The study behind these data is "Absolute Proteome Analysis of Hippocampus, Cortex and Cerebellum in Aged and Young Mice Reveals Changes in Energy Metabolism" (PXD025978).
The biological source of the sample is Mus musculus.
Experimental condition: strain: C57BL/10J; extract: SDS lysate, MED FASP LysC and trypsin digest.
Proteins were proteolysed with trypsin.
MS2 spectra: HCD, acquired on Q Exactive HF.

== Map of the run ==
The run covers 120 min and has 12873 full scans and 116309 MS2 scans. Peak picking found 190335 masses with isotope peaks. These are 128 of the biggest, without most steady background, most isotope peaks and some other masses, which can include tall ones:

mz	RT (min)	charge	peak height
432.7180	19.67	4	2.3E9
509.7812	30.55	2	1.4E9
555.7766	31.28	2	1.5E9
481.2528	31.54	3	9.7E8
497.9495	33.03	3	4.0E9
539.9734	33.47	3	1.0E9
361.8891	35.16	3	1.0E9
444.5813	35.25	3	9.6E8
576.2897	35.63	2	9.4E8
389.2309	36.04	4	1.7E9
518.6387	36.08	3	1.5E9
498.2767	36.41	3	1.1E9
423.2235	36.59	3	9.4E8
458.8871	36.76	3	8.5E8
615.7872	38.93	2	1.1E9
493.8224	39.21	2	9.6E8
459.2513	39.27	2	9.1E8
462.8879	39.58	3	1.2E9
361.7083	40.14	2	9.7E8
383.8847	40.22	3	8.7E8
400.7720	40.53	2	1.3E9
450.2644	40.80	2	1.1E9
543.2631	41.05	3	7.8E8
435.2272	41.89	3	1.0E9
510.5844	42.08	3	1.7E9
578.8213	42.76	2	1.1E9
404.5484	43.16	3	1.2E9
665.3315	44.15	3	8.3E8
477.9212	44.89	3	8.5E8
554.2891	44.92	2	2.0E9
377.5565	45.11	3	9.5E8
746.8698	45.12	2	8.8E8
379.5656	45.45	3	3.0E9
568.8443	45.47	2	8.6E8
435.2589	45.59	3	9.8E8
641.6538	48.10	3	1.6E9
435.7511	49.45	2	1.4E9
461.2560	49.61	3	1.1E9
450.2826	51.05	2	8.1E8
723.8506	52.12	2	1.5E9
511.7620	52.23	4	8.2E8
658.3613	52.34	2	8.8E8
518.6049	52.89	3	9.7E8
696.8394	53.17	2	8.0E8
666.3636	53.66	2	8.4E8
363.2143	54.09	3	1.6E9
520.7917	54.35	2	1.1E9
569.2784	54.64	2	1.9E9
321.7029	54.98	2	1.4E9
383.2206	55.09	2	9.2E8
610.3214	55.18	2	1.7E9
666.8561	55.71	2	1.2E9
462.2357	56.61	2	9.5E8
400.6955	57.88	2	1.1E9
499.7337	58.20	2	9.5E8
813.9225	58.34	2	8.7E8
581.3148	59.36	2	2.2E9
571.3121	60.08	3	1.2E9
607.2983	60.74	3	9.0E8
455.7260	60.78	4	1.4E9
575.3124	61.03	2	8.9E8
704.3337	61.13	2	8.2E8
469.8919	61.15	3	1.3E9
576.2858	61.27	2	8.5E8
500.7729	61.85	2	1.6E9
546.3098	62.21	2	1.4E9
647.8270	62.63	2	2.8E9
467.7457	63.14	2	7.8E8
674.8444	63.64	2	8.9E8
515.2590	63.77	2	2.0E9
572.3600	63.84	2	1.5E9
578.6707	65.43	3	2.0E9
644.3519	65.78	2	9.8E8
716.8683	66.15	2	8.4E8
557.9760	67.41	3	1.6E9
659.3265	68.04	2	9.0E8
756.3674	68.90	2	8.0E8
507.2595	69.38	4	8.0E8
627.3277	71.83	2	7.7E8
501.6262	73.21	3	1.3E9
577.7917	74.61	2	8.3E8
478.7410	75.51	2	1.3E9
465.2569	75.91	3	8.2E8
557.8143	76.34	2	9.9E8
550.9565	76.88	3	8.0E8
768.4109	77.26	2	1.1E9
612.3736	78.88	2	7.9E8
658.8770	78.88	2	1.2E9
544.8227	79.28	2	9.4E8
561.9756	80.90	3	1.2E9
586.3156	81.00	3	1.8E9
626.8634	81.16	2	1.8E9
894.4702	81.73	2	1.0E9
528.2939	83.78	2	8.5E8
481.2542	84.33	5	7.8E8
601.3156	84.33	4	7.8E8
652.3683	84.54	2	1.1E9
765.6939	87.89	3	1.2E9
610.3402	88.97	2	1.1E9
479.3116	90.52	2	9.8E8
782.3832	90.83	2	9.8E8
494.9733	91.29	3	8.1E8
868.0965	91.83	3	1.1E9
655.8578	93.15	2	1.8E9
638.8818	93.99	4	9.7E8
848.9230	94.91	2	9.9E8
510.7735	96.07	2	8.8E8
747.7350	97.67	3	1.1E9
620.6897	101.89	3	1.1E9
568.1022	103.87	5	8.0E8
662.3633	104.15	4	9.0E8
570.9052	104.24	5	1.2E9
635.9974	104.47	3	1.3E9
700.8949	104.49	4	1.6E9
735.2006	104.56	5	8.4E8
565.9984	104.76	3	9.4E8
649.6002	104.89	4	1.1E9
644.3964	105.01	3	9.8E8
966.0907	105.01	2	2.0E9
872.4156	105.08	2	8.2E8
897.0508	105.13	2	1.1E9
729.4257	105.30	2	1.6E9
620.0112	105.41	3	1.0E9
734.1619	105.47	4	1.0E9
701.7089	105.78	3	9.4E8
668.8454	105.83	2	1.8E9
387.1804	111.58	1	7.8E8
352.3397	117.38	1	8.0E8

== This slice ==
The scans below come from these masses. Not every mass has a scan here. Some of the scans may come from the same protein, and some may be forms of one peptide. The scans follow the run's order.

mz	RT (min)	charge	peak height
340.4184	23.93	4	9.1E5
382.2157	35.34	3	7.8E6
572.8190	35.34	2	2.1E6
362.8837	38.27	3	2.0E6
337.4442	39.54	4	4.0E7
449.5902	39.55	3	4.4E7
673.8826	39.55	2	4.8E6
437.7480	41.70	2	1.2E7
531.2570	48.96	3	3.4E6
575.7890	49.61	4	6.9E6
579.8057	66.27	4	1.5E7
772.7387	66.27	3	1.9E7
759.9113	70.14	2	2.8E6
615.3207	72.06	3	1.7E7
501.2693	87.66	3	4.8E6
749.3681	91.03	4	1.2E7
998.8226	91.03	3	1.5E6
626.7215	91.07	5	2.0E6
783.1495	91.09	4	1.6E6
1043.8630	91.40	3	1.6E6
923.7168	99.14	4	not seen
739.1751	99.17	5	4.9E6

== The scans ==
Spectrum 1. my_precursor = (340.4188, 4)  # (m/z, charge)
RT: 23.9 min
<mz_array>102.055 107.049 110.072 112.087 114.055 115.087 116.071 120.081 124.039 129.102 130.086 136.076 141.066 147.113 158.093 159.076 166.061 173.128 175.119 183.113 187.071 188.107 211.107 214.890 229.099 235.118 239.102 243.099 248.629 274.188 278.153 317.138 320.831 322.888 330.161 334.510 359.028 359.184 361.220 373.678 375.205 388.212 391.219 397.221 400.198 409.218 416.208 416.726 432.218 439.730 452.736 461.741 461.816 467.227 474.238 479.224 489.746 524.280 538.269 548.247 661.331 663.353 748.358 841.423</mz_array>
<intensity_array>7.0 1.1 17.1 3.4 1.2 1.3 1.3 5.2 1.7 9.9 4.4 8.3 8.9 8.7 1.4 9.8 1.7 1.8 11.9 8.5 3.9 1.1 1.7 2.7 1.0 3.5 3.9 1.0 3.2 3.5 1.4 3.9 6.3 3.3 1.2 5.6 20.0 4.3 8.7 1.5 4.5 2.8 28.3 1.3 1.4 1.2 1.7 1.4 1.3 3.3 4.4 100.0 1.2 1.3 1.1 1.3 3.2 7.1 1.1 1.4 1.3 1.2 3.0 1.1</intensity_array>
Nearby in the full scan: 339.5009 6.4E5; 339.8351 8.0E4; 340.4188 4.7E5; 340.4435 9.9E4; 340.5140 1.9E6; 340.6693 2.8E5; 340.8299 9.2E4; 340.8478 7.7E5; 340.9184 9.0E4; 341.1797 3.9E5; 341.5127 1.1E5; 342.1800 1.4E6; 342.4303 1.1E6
Best match: GEPPHSELHPMK (confident)
Fragment matches: y1 = 147.113 | y2 = 278.153 | y3 = 375.205 | y3^2 = 188.107 | y7 = 841.423 | y8^2 = 489.746 | y9^2 = 538.269 | y9^3 = 359.184 | b2 = 187.071 | y1-H2O = 129.102 | y1-NH3 = 130.086 | a2 = 159.076 | imm E = 102.055 | imm H = 110.072

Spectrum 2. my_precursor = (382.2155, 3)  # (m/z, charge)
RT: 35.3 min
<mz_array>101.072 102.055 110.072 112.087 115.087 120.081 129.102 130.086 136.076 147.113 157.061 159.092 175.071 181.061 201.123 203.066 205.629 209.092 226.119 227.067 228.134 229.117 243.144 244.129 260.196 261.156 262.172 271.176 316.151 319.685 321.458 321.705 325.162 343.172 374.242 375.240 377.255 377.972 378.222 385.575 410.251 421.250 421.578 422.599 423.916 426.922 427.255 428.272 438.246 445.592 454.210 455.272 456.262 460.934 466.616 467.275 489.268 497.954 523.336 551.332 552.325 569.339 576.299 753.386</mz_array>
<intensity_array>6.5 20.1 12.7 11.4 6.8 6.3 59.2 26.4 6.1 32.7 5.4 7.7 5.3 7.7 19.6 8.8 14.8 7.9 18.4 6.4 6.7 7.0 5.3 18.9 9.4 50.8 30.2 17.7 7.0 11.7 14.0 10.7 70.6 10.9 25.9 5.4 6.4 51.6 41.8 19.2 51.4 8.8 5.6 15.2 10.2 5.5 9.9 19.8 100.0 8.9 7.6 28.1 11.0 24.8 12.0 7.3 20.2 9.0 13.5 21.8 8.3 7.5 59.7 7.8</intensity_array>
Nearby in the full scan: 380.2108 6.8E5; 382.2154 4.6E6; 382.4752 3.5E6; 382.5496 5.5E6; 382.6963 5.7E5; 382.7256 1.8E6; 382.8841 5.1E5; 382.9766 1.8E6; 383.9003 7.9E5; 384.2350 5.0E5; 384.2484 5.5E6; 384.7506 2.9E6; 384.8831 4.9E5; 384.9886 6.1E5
Best match: EGRLISDINK (confident)
Fragment matches: y1 = 147.113 | y2 = 261.156 | y3 = 374.242 | y4 = 489.268 | y5 = 576.299 | b3 = 343.172 | b4 = 456.262 | b5 = 569.339 | y1-H2O = 129.102 | y1-NH3 = 130.086 | y2-H2O = 243.144 | y2-NH3 = 244.129 | b3-H2O = 325.162 | b4-H2O = 438.246 | b5-H2O = 551.332 | b6-H2O^2 = 319.685 | b7-H2O = 753.386 | a1 = 102.055 | int. SD-CO = 175.071 | int. IS = 201.123 | int. SD = 203.066 | int. IN = 228.134 | int. DI = 229.117 | int. ISD = 316.151 | imm R-NH3 = 112.087

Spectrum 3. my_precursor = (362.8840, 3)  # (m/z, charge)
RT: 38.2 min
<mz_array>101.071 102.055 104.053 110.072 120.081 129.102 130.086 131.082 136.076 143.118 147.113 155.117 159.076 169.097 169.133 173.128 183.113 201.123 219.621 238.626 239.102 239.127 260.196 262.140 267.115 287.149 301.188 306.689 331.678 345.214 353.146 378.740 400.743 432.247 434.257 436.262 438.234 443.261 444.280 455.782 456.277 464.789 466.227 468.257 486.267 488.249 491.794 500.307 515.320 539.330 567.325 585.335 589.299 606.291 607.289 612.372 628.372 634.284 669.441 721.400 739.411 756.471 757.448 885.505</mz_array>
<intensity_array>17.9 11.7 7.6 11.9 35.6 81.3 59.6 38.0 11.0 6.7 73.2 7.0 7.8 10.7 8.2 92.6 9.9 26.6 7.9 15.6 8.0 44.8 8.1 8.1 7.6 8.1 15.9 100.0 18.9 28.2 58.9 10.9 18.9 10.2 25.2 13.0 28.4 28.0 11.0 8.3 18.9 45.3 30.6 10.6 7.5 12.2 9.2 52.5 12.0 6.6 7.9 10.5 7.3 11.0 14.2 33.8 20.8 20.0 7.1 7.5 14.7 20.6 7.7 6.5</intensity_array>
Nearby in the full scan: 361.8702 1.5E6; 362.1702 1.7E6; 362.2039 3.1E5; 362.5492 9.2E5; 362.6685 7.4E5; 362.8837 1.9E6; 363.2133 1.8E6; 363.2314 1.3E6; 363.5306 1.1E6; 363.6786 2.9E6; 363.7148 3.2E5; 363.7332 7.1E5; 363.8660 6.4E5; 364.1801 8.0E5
Best match: TVESIRVPGK as its M+1 isotope (confident)
Fragment matches: y1 = 147.113 | y3 = 301.188 | y6 = 669.441 | y7 = 756.471 | y7^2 = 378.740 | y8^2 = 443.261 | b2 = 201.123 | y1-H2O = 129.102 | y1-NH3 = 130.086 | y5-NH3 = 539.330 | y8-H2O^2 = 434.257 | b2-H2O = 183.113 | a2 = 173.128 | int. ESIR = 486.267 | imm E = 102.055

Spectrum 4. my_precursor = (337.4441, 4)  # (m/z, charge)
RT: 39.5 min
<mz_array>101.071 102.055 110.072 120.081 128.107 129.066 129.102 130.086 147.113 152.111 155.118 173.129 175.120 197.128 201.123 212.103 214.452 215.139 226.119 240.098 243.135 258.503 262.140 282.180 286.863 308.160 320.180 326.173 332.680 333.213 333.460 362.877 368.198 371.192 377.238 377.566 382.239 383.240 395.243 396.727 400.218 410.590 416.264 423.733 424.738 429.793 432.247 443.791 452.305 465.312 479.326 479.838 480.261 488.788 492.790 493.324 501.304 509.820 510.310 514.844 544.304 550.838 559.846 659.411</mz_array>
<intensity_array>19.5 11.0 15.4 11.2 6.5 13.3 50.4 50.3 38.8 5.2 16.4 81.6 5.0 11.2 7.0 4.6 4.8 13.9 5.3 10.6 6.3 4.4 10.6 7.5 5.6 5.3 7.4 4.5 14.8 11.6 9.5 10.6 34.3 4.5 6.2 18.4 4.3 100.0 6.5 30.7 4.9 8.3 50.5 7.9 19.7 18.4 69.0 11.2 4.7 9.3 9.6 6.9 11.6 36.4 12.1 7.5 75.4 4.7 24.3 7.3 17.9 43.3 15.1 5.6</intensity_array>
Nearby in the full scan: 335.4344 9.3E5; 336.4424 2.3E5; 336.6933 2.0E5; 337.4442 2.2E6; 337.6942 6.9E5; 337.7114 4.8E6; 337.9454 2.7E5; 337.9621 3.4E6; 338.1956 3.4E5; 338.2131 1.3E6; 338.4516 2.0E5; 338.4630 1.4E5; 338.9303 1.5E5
Best match: LEQLAARFDRK (confident)
Fragment matches: y1 = 147.113 | y2^2 = 152.111 | y6^2 = 396.727 | y7^2 = 432.247 | y8^2 = 488.788 | b2 = 243.135 | b3 = 371.192 | y1-H2O = 129.102 | y1-NH3 = 130.086 | y7-NH3^2 = 423.733 | y9-NH3^2 = 544.304 | a2 = 215.139 | imm Q = 101.071 | imm E = 102.055 | imm F = 120.081

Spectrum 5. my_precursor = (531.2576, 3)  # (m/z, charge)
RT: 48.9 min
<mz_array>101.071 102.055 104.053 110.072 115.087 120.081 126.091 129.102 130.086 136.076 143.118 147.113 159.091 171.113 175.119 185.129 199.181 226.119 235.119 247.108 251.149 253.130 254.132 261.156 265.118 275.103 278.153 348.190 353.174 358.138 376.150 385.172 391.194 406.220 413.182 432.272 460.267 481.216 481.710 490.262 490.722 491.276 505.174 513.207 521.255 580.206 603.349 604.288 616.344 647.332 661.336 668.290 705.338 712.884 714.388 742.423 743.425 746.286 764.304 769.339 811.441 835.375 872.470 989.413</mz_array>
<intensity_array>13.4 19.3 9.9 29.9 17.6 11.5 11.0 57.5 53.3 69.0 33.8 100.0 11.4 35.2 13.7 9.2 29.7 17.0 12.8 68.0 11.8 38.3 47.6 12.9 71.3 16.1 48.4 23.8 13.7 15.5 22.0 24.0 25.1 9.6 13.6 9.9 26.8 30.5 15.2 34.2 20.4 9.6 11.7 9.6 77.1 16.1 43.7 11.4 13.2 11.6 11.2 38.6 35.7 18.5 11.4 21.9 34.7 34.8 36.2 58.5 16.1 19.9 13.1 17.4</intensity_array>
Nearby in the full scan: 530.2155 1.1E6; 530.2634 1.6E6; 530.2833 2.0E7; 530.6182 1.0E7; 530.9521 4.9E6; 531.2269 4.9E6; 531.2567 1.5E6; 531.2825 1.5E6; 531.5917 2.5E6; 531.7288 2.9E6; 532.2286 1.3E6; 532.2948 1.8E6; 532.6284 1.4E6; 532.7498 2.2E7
Best match: EYRPCDPQLVSER (probable)
Fragment matches: y1 = 175.119 | y3 = 391.194 | y4 = 490.262 | y5 = 603.349 | b6 = 764.304 | b8 = 989.413 | y7-NH3^2 = 406.220 | b2-H2O = 275.103 | a1 = 102.055 | a2 = 265.118 | imm Q = 101.071 | imm Y = 136.076

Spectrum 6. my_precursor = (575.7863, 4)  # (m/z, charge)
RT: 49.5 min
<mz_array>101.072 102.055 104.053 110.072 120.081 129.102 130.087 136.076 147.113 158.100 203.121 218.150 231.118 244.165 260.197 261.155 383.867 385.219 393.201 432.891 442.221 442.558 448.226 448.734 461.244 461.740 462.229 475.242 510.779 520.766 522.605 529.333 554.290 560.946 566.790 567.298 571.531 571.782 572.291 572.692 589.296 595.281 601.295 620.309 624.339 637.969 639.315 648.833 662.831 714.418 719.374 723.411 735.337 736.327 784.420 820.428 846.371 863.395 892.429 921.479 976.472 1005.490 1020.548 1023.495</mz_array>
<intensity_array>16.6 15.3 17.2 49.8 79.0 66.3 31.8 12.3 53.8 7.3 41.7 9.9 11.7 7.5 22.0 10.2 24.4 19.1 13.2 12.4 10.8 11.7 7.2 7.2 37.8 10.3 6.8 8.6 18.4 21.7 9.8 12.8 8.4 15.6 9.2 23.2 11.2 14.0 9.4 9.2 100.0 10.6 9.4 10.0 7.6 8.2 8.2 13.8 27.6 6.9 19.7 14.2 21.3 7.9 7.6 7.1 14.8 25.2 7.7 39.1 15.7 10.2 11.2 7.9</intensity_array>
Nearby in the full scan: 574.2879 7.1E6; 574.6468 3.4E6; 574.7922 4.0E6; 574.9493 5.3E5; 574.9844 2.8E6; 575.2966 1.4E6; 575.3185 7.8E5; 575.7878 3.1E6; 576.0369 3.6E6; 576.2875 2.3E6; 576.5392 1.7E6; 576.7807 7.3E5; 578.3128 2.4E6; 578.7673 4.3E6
Best match: LRDNREQQHFLQDCQELK (confident)
Fragment matches: y1 = 147.113 | y2 = 260.197 | y5 = 620.309 | y6 = 735.337 | y7 = 863.395 | y8 = 976.472 | y14^3 = 601.295 | y15^3 = 639.315 | b3 = 385.219 | b8^2 = 520.766 | b9^2 = 589.296 | b9^3 = 393.201 | b10^2 = 662.831 | b10^3 = 442.221 | b11^2 = 719.374 | b12^3 = 522.605 | b13^3 = 560.946 | b14^2 = 892.429 | b14^3 = 595.281 | b15^3 = 637.969 | y1-H2O = 129.102 | y1-NH3 = 130.087 | y7-NH3 = 846.371 | b7-NH3^2 = 448.226 | b8-NH3 = 1023.495 | precursor-NH3^4 = 571.531 | imm Q = 101.072 | imm E = 102.055 | imm H = 110.072 | imm F = 120.081 | b10^3+i = 442.558 | precursor-NH3^4+i = 571.782

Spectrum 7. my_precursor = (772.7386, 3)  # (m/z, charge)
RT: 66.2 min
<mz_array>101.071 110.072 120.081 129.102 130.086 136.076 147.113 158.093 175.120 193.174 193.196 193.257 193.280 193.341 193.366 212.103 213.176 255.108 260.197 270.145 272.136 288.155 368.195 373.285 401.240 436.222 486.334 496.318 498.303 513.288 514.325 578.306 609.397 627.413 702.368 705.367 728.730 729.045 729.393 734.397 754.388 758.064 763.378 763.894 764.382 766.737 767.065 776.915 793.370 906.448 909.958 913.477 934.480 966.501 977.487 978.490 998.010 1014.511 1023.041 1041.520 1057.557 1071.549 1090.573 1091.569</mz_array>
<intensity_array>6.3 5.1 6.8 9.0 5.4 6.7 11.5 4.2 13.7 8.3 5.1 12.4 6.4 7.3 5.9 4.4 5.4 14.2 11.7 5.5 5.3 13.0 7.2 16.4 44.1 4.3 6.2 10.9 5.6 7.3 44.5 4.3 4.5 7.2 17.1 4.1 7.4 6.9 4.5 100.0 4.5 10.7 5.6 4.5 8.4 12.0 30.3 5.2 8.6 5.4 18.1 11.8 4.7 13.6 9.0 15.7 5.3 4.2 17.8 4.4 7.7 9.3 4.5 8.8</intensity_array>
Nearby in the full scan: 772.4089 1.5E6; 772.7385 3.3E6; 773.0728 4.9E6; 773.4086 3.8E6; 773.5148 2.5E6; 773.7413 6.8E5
Best match: DRIIGTQEQLNQRWQQFR (confident)
Fragment matches: y1 = 175.120 | y4 = 578.306 | y5 = 764.382 | y10^2 = 702.368 | y14^2 = 909.958 | y15^2 = 966.501 | y16^2 = 1023.041 | y17^3 = 734.397 | b2 = 272.136 | b4 = 498.303 | b8 = 913.477 | b9 = 1041.520 | b13^2 = 776.915 | b16^2 = 998.010 | b17^2 = 1071.549 | y1-NH3 = 158.093 | b2-NH3 = 255.108 | b3-NH3 = 368.195 | precursor-H2O^3 = 766.737 | precursor-NH3^3 = 767.065 | imm Q = 101.071 | imm F = 120.081

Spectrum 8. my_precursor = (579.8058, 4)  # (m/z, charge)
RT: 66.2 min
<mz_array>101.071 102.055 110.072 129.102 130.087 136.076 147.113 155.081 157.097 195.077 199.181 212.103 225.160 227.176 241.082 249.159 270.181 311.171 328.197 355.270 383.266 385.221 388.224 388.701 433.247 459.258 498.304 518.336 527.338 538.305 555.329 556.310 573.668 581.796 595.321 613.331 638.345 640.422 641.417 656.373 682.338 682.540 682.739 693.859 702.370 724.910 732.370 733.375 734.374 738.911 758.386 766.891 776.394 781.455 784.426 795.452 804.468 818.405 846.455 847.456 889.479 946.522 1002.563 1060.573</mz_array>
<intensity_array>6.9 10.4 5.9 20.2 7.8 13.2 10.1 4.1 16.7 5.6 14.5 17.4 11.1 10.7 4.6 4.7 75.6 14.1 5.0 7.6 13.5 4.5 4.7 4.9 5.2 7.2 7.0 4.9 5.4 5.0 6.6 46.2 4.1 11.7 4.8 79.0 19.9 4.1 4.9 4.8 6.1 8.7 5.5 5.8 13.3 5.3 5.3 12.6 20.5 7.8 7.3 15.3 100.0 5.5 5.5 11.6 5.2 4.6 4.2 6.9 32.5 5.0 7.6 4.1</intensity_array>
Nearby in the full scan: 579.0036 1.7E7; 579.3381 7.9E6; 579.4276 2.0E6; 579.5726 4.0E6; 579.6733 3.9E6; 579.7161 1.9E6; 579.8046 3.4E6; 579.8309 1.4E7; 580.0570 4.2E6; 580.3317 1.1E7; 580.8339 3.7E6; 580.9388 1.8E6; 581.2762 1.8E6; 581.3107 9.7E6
Best match: DRIIGTQEQLNQRWQQFR (probable)
Fragment matches: y8^2 = 581.796 | y9^2 = 638.345 | y10^2 = 702.370 | y11^2 = 766.891 | b3 = 385.221 | b4 = 498.304 | b5 = 555.329 | b6 = 656.373 | b7 = 784.426 | y10-NH3^2 = 693.859 | y11-NH3^2 = 758.386 | b5-NH3 = 538.305 | imm Q = 101.071 | imm E = 102.055

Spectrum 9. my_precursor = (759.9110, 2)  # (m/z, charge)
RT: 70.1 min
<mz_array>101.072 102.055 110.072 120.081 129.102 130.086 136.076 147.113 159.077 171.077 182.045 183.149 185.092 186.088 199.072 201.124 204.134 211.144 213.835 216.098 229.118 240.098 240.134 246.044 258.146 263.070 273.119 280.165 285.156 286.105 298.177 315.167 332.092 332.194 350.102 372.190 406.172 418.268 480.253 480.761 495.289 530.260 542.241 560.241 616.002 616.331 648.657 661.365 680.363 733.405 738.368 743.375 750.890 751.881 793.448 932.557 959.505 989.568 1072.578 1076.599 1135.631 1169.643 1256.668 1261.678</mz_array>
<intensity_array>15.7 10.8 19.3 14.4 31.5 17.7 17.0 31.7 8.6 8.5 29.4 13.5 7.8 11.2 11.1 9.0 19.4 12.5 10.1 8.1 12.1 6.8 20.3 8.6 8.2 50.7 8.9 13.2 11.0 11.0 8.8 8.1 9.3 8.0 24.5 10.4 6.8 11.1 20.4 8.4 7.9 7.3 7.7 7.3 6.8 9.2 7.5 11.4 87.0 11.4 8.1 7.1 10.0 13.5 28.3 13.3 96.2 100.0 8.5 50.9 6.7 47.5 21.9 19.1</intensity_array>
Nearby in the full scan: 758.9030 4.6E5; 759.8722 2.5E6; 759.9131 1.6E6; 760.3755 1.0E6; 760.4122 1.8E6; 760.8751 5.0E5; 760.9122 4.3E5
Best match: ASVGQSPVLPSTTFK (confident)
Fragment matches: y1 = 147.113 | y6 = 680.363 | y7 = 793.448 | y9 = 989.568 | y9^2 = 495.289 | y10 = 1076.599 | y12 = 1261.678 | b2 = 159.077 | b3 = 258.146 | b4 = 315.167 | b6 = 530.260 | y1-H2O = 129.102 | y1-NH3 = 130.086 | b3-H2O = 240.134 | int. GQS = 273.119 | int. LPS-H2O = 280.165 | int. VGQ = 285.156 | int. LPS = 298.177 | int. SVGQ = 372.190 | imm Q = 101.072 | imm F = 120.081
Probable second peptide in the scan: DM[Oxidation]SPLPESEVTLGK (2+), giving y2 = 204.134 | b2 = 263.070 | b3 = 350.102 | y4 = 418.268 | b5 = 560.241 | y7 = 733.405 | y9 = 959.505 | y11 = 1169.643 | y12 = 1256.668

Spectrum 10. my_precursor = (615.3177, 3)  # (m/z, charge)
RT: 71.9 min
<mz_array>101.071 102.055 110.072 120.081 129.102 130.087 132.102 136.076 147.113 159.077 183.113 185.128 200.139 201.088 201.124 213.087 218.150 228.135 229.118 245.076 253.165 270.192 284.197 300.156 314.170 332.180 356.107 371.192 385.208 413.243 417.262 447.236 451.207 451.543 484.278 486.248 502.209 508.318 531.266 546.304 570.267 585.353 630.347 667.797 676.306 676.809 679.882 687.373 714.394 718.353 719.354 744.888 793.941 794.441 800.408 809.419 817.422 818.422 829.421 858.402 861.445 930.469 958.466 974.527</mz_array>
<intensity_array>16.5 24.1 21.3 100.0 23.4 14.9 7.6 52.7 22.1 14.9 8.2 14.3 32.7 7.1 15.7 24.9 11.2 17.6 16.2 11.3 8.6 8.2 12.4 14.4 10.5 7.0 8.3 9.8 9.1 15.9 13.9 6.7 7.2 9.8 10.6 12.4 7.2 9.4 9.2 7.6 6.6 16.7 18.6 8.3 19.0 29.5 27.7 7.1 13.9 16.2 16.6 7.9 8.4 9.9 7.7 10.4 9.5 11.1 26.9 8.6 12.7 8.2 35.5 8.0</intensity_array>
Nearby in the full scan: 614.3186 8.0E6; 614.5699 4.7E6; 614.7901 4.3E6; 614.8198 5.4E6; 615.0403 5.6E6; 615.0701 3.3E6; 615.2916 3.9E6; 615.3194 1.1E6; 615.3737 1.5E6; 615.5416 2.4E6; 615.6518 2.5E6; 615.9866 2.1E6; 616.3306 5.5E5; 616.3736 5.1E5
Best match: NLENGTLQLSDLERNK (probable)
Fragment matches: y1 = 147.113 | y3 = 417.262 | y4 = 546.304 | y7 = 861.445 | y8 = 974.527 | y12^2 = 687.373 | b2 = 228.135 | y1-H2O = 129.102 | y1-NH3 = 130.087 | y14-NH3^2 = 800.408 | a2 = 200.139 | imm Q = 101.071 | imm E = 102.055

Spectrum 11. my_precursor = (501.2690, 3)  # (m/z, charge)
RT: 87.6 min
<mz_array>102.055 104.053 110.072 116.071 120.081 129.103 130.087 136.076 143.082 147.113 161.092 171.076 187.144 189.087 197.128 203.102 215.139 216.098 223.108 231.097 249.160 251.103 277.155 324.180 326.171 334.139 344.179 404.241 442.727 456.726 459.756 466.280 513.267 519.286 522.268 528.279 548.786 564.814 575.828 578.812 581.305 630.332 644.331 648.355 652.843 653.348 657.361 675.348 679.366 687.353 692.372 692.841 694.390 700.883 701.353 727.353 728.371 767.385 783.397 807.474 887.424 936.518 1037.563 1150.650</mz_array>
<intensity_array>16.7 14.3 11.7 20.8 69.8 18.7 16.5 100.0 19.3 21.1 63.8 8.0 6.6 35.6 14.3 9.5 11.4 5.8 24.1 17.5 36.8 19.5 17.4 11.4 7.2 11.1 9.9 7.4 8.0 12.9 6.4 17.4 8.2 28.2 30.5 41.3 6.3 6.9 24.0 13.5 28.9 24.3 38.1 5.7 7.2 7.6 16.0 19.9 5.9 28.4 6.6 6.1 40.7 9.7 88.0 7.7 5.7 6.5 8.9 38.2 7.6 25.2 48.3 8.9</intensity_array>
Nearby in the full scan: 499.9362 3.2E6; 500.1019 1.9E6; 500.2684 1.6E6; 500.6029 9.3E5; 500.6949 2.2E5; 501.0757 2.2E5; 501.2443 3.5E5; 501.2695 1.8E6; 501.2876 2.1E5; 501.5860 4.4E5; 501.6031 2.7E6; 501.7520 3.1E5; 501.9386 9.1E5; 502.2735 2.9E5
Best match: TSYLTELIDRYK (confident)
Fragment matches: y1 = 147.113 | y3 = 466.280 | y4 = 581.305 | y5 = 694.390 | y6 = 807.474 | y6^2 = 404.241 | y7 = 936.518 | y8 = 1037.563 | y8^2 = 519.286 | y9 = 1150.650 | y9^2 = 575.828 | y10^2 = 657.361 | y11^2 = 700.883 | b2 = 189.087 | y1-H2O = 129.103 | y1-NH3 = 130.087 | y7-H2O^2 = 459.756 | y10-H2O^2 = 648.355 | b2-H2O = 171.076 | b3-H2O = 334.139 | a2 = 161.092 | int. LT-CO = 187.144 | int. LT-H2O = 197.128 | int. TE-CO = 203.102 | int. LT = 215.139 | int. SY-CO = 223.108 | int. TE = 231.097 | int. YL-CO = 249.160 | int. SY = 251.103 | int. YL = 277.155 | imm E = 102.055 | imm Y = 136.076

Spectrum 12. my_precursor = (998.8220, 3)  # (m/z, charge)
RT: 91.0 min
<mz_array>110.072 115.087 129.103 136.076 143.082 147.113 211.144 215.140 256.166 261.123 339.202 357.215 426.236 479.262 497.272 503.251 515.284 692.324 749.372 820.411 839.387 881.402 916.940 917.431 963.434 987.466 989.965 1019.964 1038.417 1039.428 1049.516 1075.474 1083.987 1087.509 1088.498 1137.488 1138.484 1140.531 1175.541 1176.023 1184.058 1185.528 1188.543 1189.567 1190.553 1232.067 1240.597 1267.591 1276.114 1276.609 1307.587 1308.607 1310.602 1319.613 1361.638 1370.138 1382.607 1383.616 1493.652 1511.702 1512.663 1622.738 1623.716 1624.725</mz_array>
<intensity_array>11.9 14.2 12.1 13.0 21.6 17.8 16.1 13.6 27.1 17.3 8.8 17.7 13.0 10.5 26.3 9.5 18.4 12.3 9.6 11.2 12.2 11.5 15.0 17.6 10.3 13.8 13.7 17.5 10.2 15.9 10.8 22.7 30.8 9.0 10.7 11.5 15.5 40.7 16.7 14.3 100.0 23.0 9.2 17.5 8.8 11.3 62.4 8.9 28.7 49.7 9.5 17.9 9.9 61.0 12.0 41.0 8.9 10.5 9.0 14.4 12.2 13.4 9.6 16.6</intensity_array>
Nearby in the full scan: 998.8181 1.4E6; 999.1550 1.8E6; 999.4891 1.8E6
Best match: AALTSALSIQNYHLECTETQAWMREK (confident)
Fragment matches: y1 = 147.113 | y5 = 749.372 | y6 = 820.411 | y8 = 1049.516 | y11 = 1382.607 | y13 = 1624.725 | y14^2 = 881.402 | y16^2 = 1019.964 | y17^2 = 1083.987 | y18^2 = 1140.531 | y19^2 = 1184.058 | y20^2 = 1240.597 | y21^2 = 1276.114 | y22^2 = 1319.613 | y23^2 = 1370.138 | b2 = 143.082 | b3 = 256.166 | b4 = 357.215 | b6 = 515.284 | y1-H2O = 129.103 | y12-H2O = 1493.652 | y17-NH3^2 = 1075.474 | y19-NH3^2 = 1175.541 | y20-NH3^2 = 1232.067 | y21-NH3^2 = 1267.591 | y22-H2O^2 = 1310.602 | y23-NH3^2 = 1361.638 | b4-H2O = 339.202 | b5-H2O = 426.236 | b6-H2O = 497.272 | a2 = 115.087 | int. LT = 215.140 | imm H = 110.072 | imm Y = 136.076 | y21^2+i = 1276.609 | y11+i = 1383.616

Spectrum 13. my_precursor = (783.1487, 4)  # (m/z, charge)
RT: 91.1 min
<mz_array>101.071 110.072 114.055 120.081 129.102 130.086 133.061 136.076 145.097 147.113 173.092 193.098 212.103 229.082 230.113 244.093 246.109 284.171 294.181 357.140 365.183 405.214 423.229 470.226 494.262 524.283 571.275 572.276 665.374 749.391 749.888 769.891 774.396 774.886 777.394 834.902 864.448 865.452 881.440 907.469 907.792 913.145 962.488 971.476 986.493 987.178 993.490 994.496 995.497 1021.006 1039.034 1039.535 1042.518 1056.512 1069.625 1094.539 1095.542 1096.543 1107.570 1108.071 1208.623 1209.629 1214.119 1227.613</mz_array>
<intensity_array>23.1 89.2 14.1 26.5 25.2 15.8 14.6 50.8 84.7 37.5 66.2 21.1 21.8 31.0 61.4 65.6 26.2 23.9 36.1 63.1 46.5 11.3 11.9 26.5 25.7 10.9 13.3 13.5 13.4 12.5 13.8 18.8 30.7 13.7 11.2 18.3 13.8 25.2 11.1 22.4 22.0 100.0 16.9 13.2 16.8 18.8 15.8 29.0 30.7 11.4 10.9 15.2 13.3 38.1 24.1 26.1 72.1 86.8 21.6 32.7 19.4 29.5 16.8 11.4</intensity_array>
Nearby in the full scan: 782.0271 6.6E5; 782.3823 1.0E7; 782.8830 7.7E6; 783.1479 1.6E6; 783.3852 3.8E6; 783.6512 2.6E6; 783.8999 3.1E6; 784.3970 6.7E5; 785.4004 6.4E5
Best match: TAGYPNVNVHNFTTSWRDGLAFNAIVHK (probable)
Fragment matches: y1 = 147.113 | y2 = 284.171 | y10 = 1069.625 | y18^2 = 1039.034 | y19^2 = 1107.570 | y21^2 = 1214.119 | y24^3 = 913.145 | y26^3 = 986.493 | b2 = 173.092 | b3 = 230.113 | y1-H2O = 129.102 | y1-NH3 = 130.086 | b3-H2O = 212.103 | a2 = 145.097 | int. PNVNV = 524.283 | imm H = 110.072 | imm F = 120.081 | imm Y = 136.076 | y18^2+i = 1039.535 | y19^2+i = 1108.071

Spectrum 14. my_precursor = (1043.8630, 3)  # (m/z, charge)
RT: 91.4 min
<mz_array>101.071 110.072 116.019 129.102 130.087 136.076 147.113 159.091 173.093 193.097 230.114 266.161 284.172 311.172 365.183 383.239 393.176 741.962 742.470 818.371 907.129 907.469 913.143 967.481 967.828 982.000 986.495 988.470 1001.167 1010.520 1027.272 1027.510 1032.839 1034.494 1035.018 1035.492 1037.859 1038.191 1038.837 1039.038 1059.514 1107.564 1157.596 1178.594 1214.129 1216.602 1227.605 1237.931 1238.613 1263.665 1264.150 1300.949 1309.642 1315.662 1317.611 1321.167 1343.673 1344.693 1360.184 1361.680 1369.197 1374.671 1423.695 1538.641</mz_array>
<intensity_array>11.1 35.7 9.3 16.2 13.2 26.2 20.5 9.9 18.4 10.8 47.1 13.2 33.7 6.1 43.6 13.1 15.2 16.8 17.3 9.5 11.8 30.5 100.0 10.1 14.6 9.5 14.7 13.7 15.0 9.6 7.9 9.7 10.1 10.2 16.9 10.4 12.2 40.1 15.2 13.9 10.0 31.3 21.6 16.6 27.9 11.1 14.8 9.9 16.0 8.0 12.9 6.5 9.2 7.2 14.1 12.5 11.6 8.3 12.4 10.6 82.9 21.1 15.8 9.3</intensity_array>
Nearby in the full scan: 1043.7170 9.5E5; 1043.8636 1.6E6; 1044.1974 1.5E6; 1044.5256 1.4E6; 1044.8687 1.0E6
The same neutral mass as scan 13, at another charge and at about the same time. Recurring here: scan 13's b2, b3, y1, y2, y18^2, y19^2, y21^2 and y26^3.
Best match: TAGYPNVNVHNFTTSWRDGLAFNAIVHK (probable)
Fragment matches: y1 = 147.113 | y2 = 284.172 | y3 = 383.239 | y17^2 = 982.000 | y18^2 = 1039.038 | y19^2 = 1107.564 | y21^2 = 1214.129 | y22^2 = 1263.665 | y24^2 = 1369.197 | y26^3 = 986.495 | b2 = 173.093 | b3 = 230.114 | b4 = 393.176 | b19^2 = 1059.514 | b24^2 = 1317.611 | b26^2 = 1423.695 | y1-H2O = 129.102 | y1-NH3 = 130.087 | y2-H2O = 266.161 | y24-H2O^2 = 1360.184 | b10-H2O = 1035.492 | a4 = 365.183 | precursor-H2O^3 = 1037.859 | precursor-NH3^3 = 1038.191 | int. PNV = 311.172 | imm H = 110.072 | imm Y = 136.076 | imm W = 159.091

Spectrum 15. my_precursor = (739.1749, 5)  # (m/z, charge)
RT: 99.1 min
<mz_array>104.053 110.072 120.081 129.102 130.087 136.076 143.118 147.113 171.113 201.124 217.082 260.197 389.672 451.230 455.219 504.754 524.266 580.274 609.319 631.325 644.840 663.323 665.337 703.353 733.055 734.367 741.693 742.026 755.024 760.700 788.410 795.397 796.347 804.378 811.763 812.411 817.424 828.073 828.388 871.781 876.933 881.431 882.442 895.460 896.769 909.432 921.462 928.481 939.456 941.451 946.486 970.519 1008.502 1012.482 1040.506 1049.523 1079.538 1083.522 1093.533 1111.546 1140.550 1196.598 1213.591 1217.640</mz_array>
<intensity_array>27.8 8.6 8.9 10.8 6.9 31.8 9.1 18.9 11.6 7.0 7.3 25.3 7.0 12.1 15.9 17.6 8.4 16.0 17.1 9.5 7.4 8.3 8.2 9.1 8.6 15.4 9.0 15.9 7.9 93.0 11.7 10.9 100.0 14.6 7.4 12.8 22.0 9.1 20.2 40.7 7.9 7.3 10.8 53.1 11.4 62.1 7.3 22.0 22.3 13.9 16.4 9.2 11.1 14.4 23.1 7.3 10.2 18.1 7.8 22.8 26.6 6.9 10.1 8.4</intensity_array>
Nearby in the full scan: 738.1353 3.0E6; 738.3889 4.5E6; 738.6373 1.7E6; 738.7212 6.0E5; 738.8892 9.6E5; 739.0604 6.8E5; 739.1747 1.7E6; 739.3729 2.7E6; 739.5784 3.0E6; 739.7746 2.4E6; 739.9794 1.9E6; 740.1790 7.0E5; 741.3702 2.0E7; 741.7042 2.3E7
Best match: HEAIETDIVAYSGRVQAVDAVAAELAAEHYHDIK (confident)
Fragment matches: y1 = 147.113 | y2 = 260.197 | y6 = 812.411 | y7 = 941.451 | y8 = 1012.482 | y9 = 1083.522 | y10 = 1196.598 | y11^2 = 663.323 | y13^2 = 734.367 | y16^2 = 876.933 | y22^3 = 788.410 | y23^3 = 817.424 | y24^3 = 871.781 | y25^3 = 895.460 | y26^3 = 928.481 | b4 = 451.230 | b5 = 580.274 | b7 = 796.347 | b8 = 909.432 | b8^2 = 455.219 | b9 = 1008.502 | b9^2 = 504.754 | b10 = 1079.538 | y1-H2O = 129.102 | y1-NH3 = 130.087 | b7-H2O^2 = 389.672 | int. VA-CO = 143.118 | int. VA = 171.113 | int. TD = 217.082 | imm H = 110.072 | imm Y = 136.076

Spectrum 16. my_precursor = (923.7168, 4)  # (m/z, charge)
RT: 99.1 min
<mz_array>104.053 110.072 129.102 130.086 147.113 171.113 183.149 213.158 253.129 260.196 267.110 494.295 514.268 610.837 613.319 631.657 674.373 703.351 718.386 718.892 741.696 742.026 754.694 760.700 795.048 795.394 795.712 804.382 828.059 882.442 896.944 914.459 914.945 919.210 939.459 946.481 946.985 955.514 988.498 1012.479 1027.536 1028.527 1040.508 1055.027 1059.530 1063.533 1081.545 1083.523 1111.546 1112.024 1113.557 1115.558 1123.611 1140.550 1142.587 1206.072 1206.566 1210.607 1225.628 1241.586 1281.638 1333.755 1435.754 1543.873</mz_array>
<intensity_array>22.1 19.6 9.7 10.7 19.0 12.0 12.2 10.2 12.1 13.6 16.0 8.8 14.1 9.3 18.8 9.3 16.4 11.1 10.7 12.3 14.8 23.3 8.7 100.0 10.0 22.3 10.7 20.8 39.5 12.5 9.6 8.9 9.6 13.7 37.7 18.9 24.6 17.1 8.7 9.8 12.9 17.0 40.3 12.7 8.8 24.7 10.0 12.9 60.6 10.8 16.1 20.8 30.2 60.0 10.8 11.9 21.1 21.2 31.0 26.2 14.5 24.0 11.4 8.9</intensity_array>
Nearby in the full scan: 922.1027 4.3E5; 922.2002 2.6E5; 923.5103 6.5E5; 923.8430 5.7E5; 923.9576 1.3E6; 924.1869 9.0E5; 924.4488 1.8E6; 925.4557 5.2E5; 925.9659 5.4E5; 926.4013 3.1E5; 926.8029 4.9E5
Same neutral mass as scan 15, at another charge and at about the same time. Shared peaks include scan 15's y1, y2, y8 and y9.
Best match: HEAIETDIVAYSGRVQAVDAVAAELAAEHYHDIK (possible)
Fragment matches: y1 = 147.113 | y2 = 260.196 | y8 = 1012.479 | y9 = 1083.523 | y23^2 = 1225.628 | y32^3 = 1142.587 | b2 = 267.110 | b20^2 = 1063.533 | y1-H2O = 129.102 | y1-NH3 = 130.086 | b20-NH3^2 = 1055.027 | precursor-H2O^4 = 919.210 | imm H = 110.072

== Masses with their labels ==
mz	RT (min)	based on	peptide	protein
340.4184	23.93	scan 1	GEPPHSELHPMK	Stk24
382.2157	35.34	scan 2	EGRLISDINK	Sptbn2
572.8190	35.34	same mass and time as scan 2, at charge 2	EGRLISDINK	Sptbn2
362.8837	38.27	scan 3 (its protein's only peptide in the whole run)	TVESIRVPGK as its M+1 isotope	Rprd2 (rests on one peptide)
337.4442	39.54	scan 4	LEQLAARFDRK	Sptbn2
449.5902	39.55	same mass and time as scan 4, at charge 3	LEQLAARFDRK	Sptbn2
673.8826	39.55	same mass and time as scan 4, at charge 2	LEQLAARFDRK	Sptbn2
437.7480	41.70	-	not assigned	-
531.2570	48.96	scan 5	EYRPCDPQLVSER	Sptbn2
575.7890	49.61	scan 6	LRDNREQQHFLQDCQELK	a variant or close relative of Sptbn2
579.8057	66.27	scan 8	DRIIGTQEQLNQRWQQFR	Sptbn2
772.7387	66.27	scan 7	DRIIGTQEQLNQRWQQFR	Sptbn2
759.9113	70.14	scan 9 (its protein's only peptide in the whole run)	ASVGQSPVLPSTTFK	Rprd2 (rests on one peptide)
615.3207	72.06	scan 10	NLENGTLQLSDLERNK	Stk24
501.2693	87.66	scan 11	TSYLTELIDRYK	Stk24
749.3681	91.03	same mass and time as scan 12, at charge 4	AALTSALSIQNYHLECTETQAWMREK	Sptbn2
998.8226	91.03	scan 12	AALTSALSIQNYHLECTETQAWMREK	Sptbn2
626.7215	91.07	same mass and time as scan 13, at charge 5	TAGYPNVNVHNFTTSWRDGLAFNAIVHK	Sptbn2
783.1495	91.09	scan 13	TAGYPNVNVHNFTTSWRDGLAFNAIVHK	Sptbn2
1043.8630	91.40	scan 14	TAGYPNVNVHNFTTSWRDGLAFNAIVHK	Sptbn2
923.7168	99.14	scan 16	HEAIETDIVAYSGRVQAVDAVAAELAAEHYHDIK (uncertain)	Sptbn2, if the peptide is right
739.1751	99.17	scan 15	HEAIETDIVAYSGRVQAVDAVAAELAAEHYHDIK	Sptbn2

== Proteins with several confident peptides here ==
- Scans 1, 10 and 11: 3 peptides of Serine/threonine-protein kinase 24 (Stk24, Q99KH8). These scans cover residues 215-226, 281-292 and 336-351 of its 431 residues.
- Scans 2, 4, 5, 6, 7, 8, 12, 13, 14 and 15: 8 peptides of Spectrin beta chain (Sptbn2, Q68FG2) or of its close relatives. Scan 16 may belong here too.
- Scans 3 and 9: 2 peptides of Regulation of nuclear pre-mRNA domain-containing protein 2 (Rprd2, Q6NXI6). These scans cover residues 628-642 and 1123-1132 of its 1469 residues.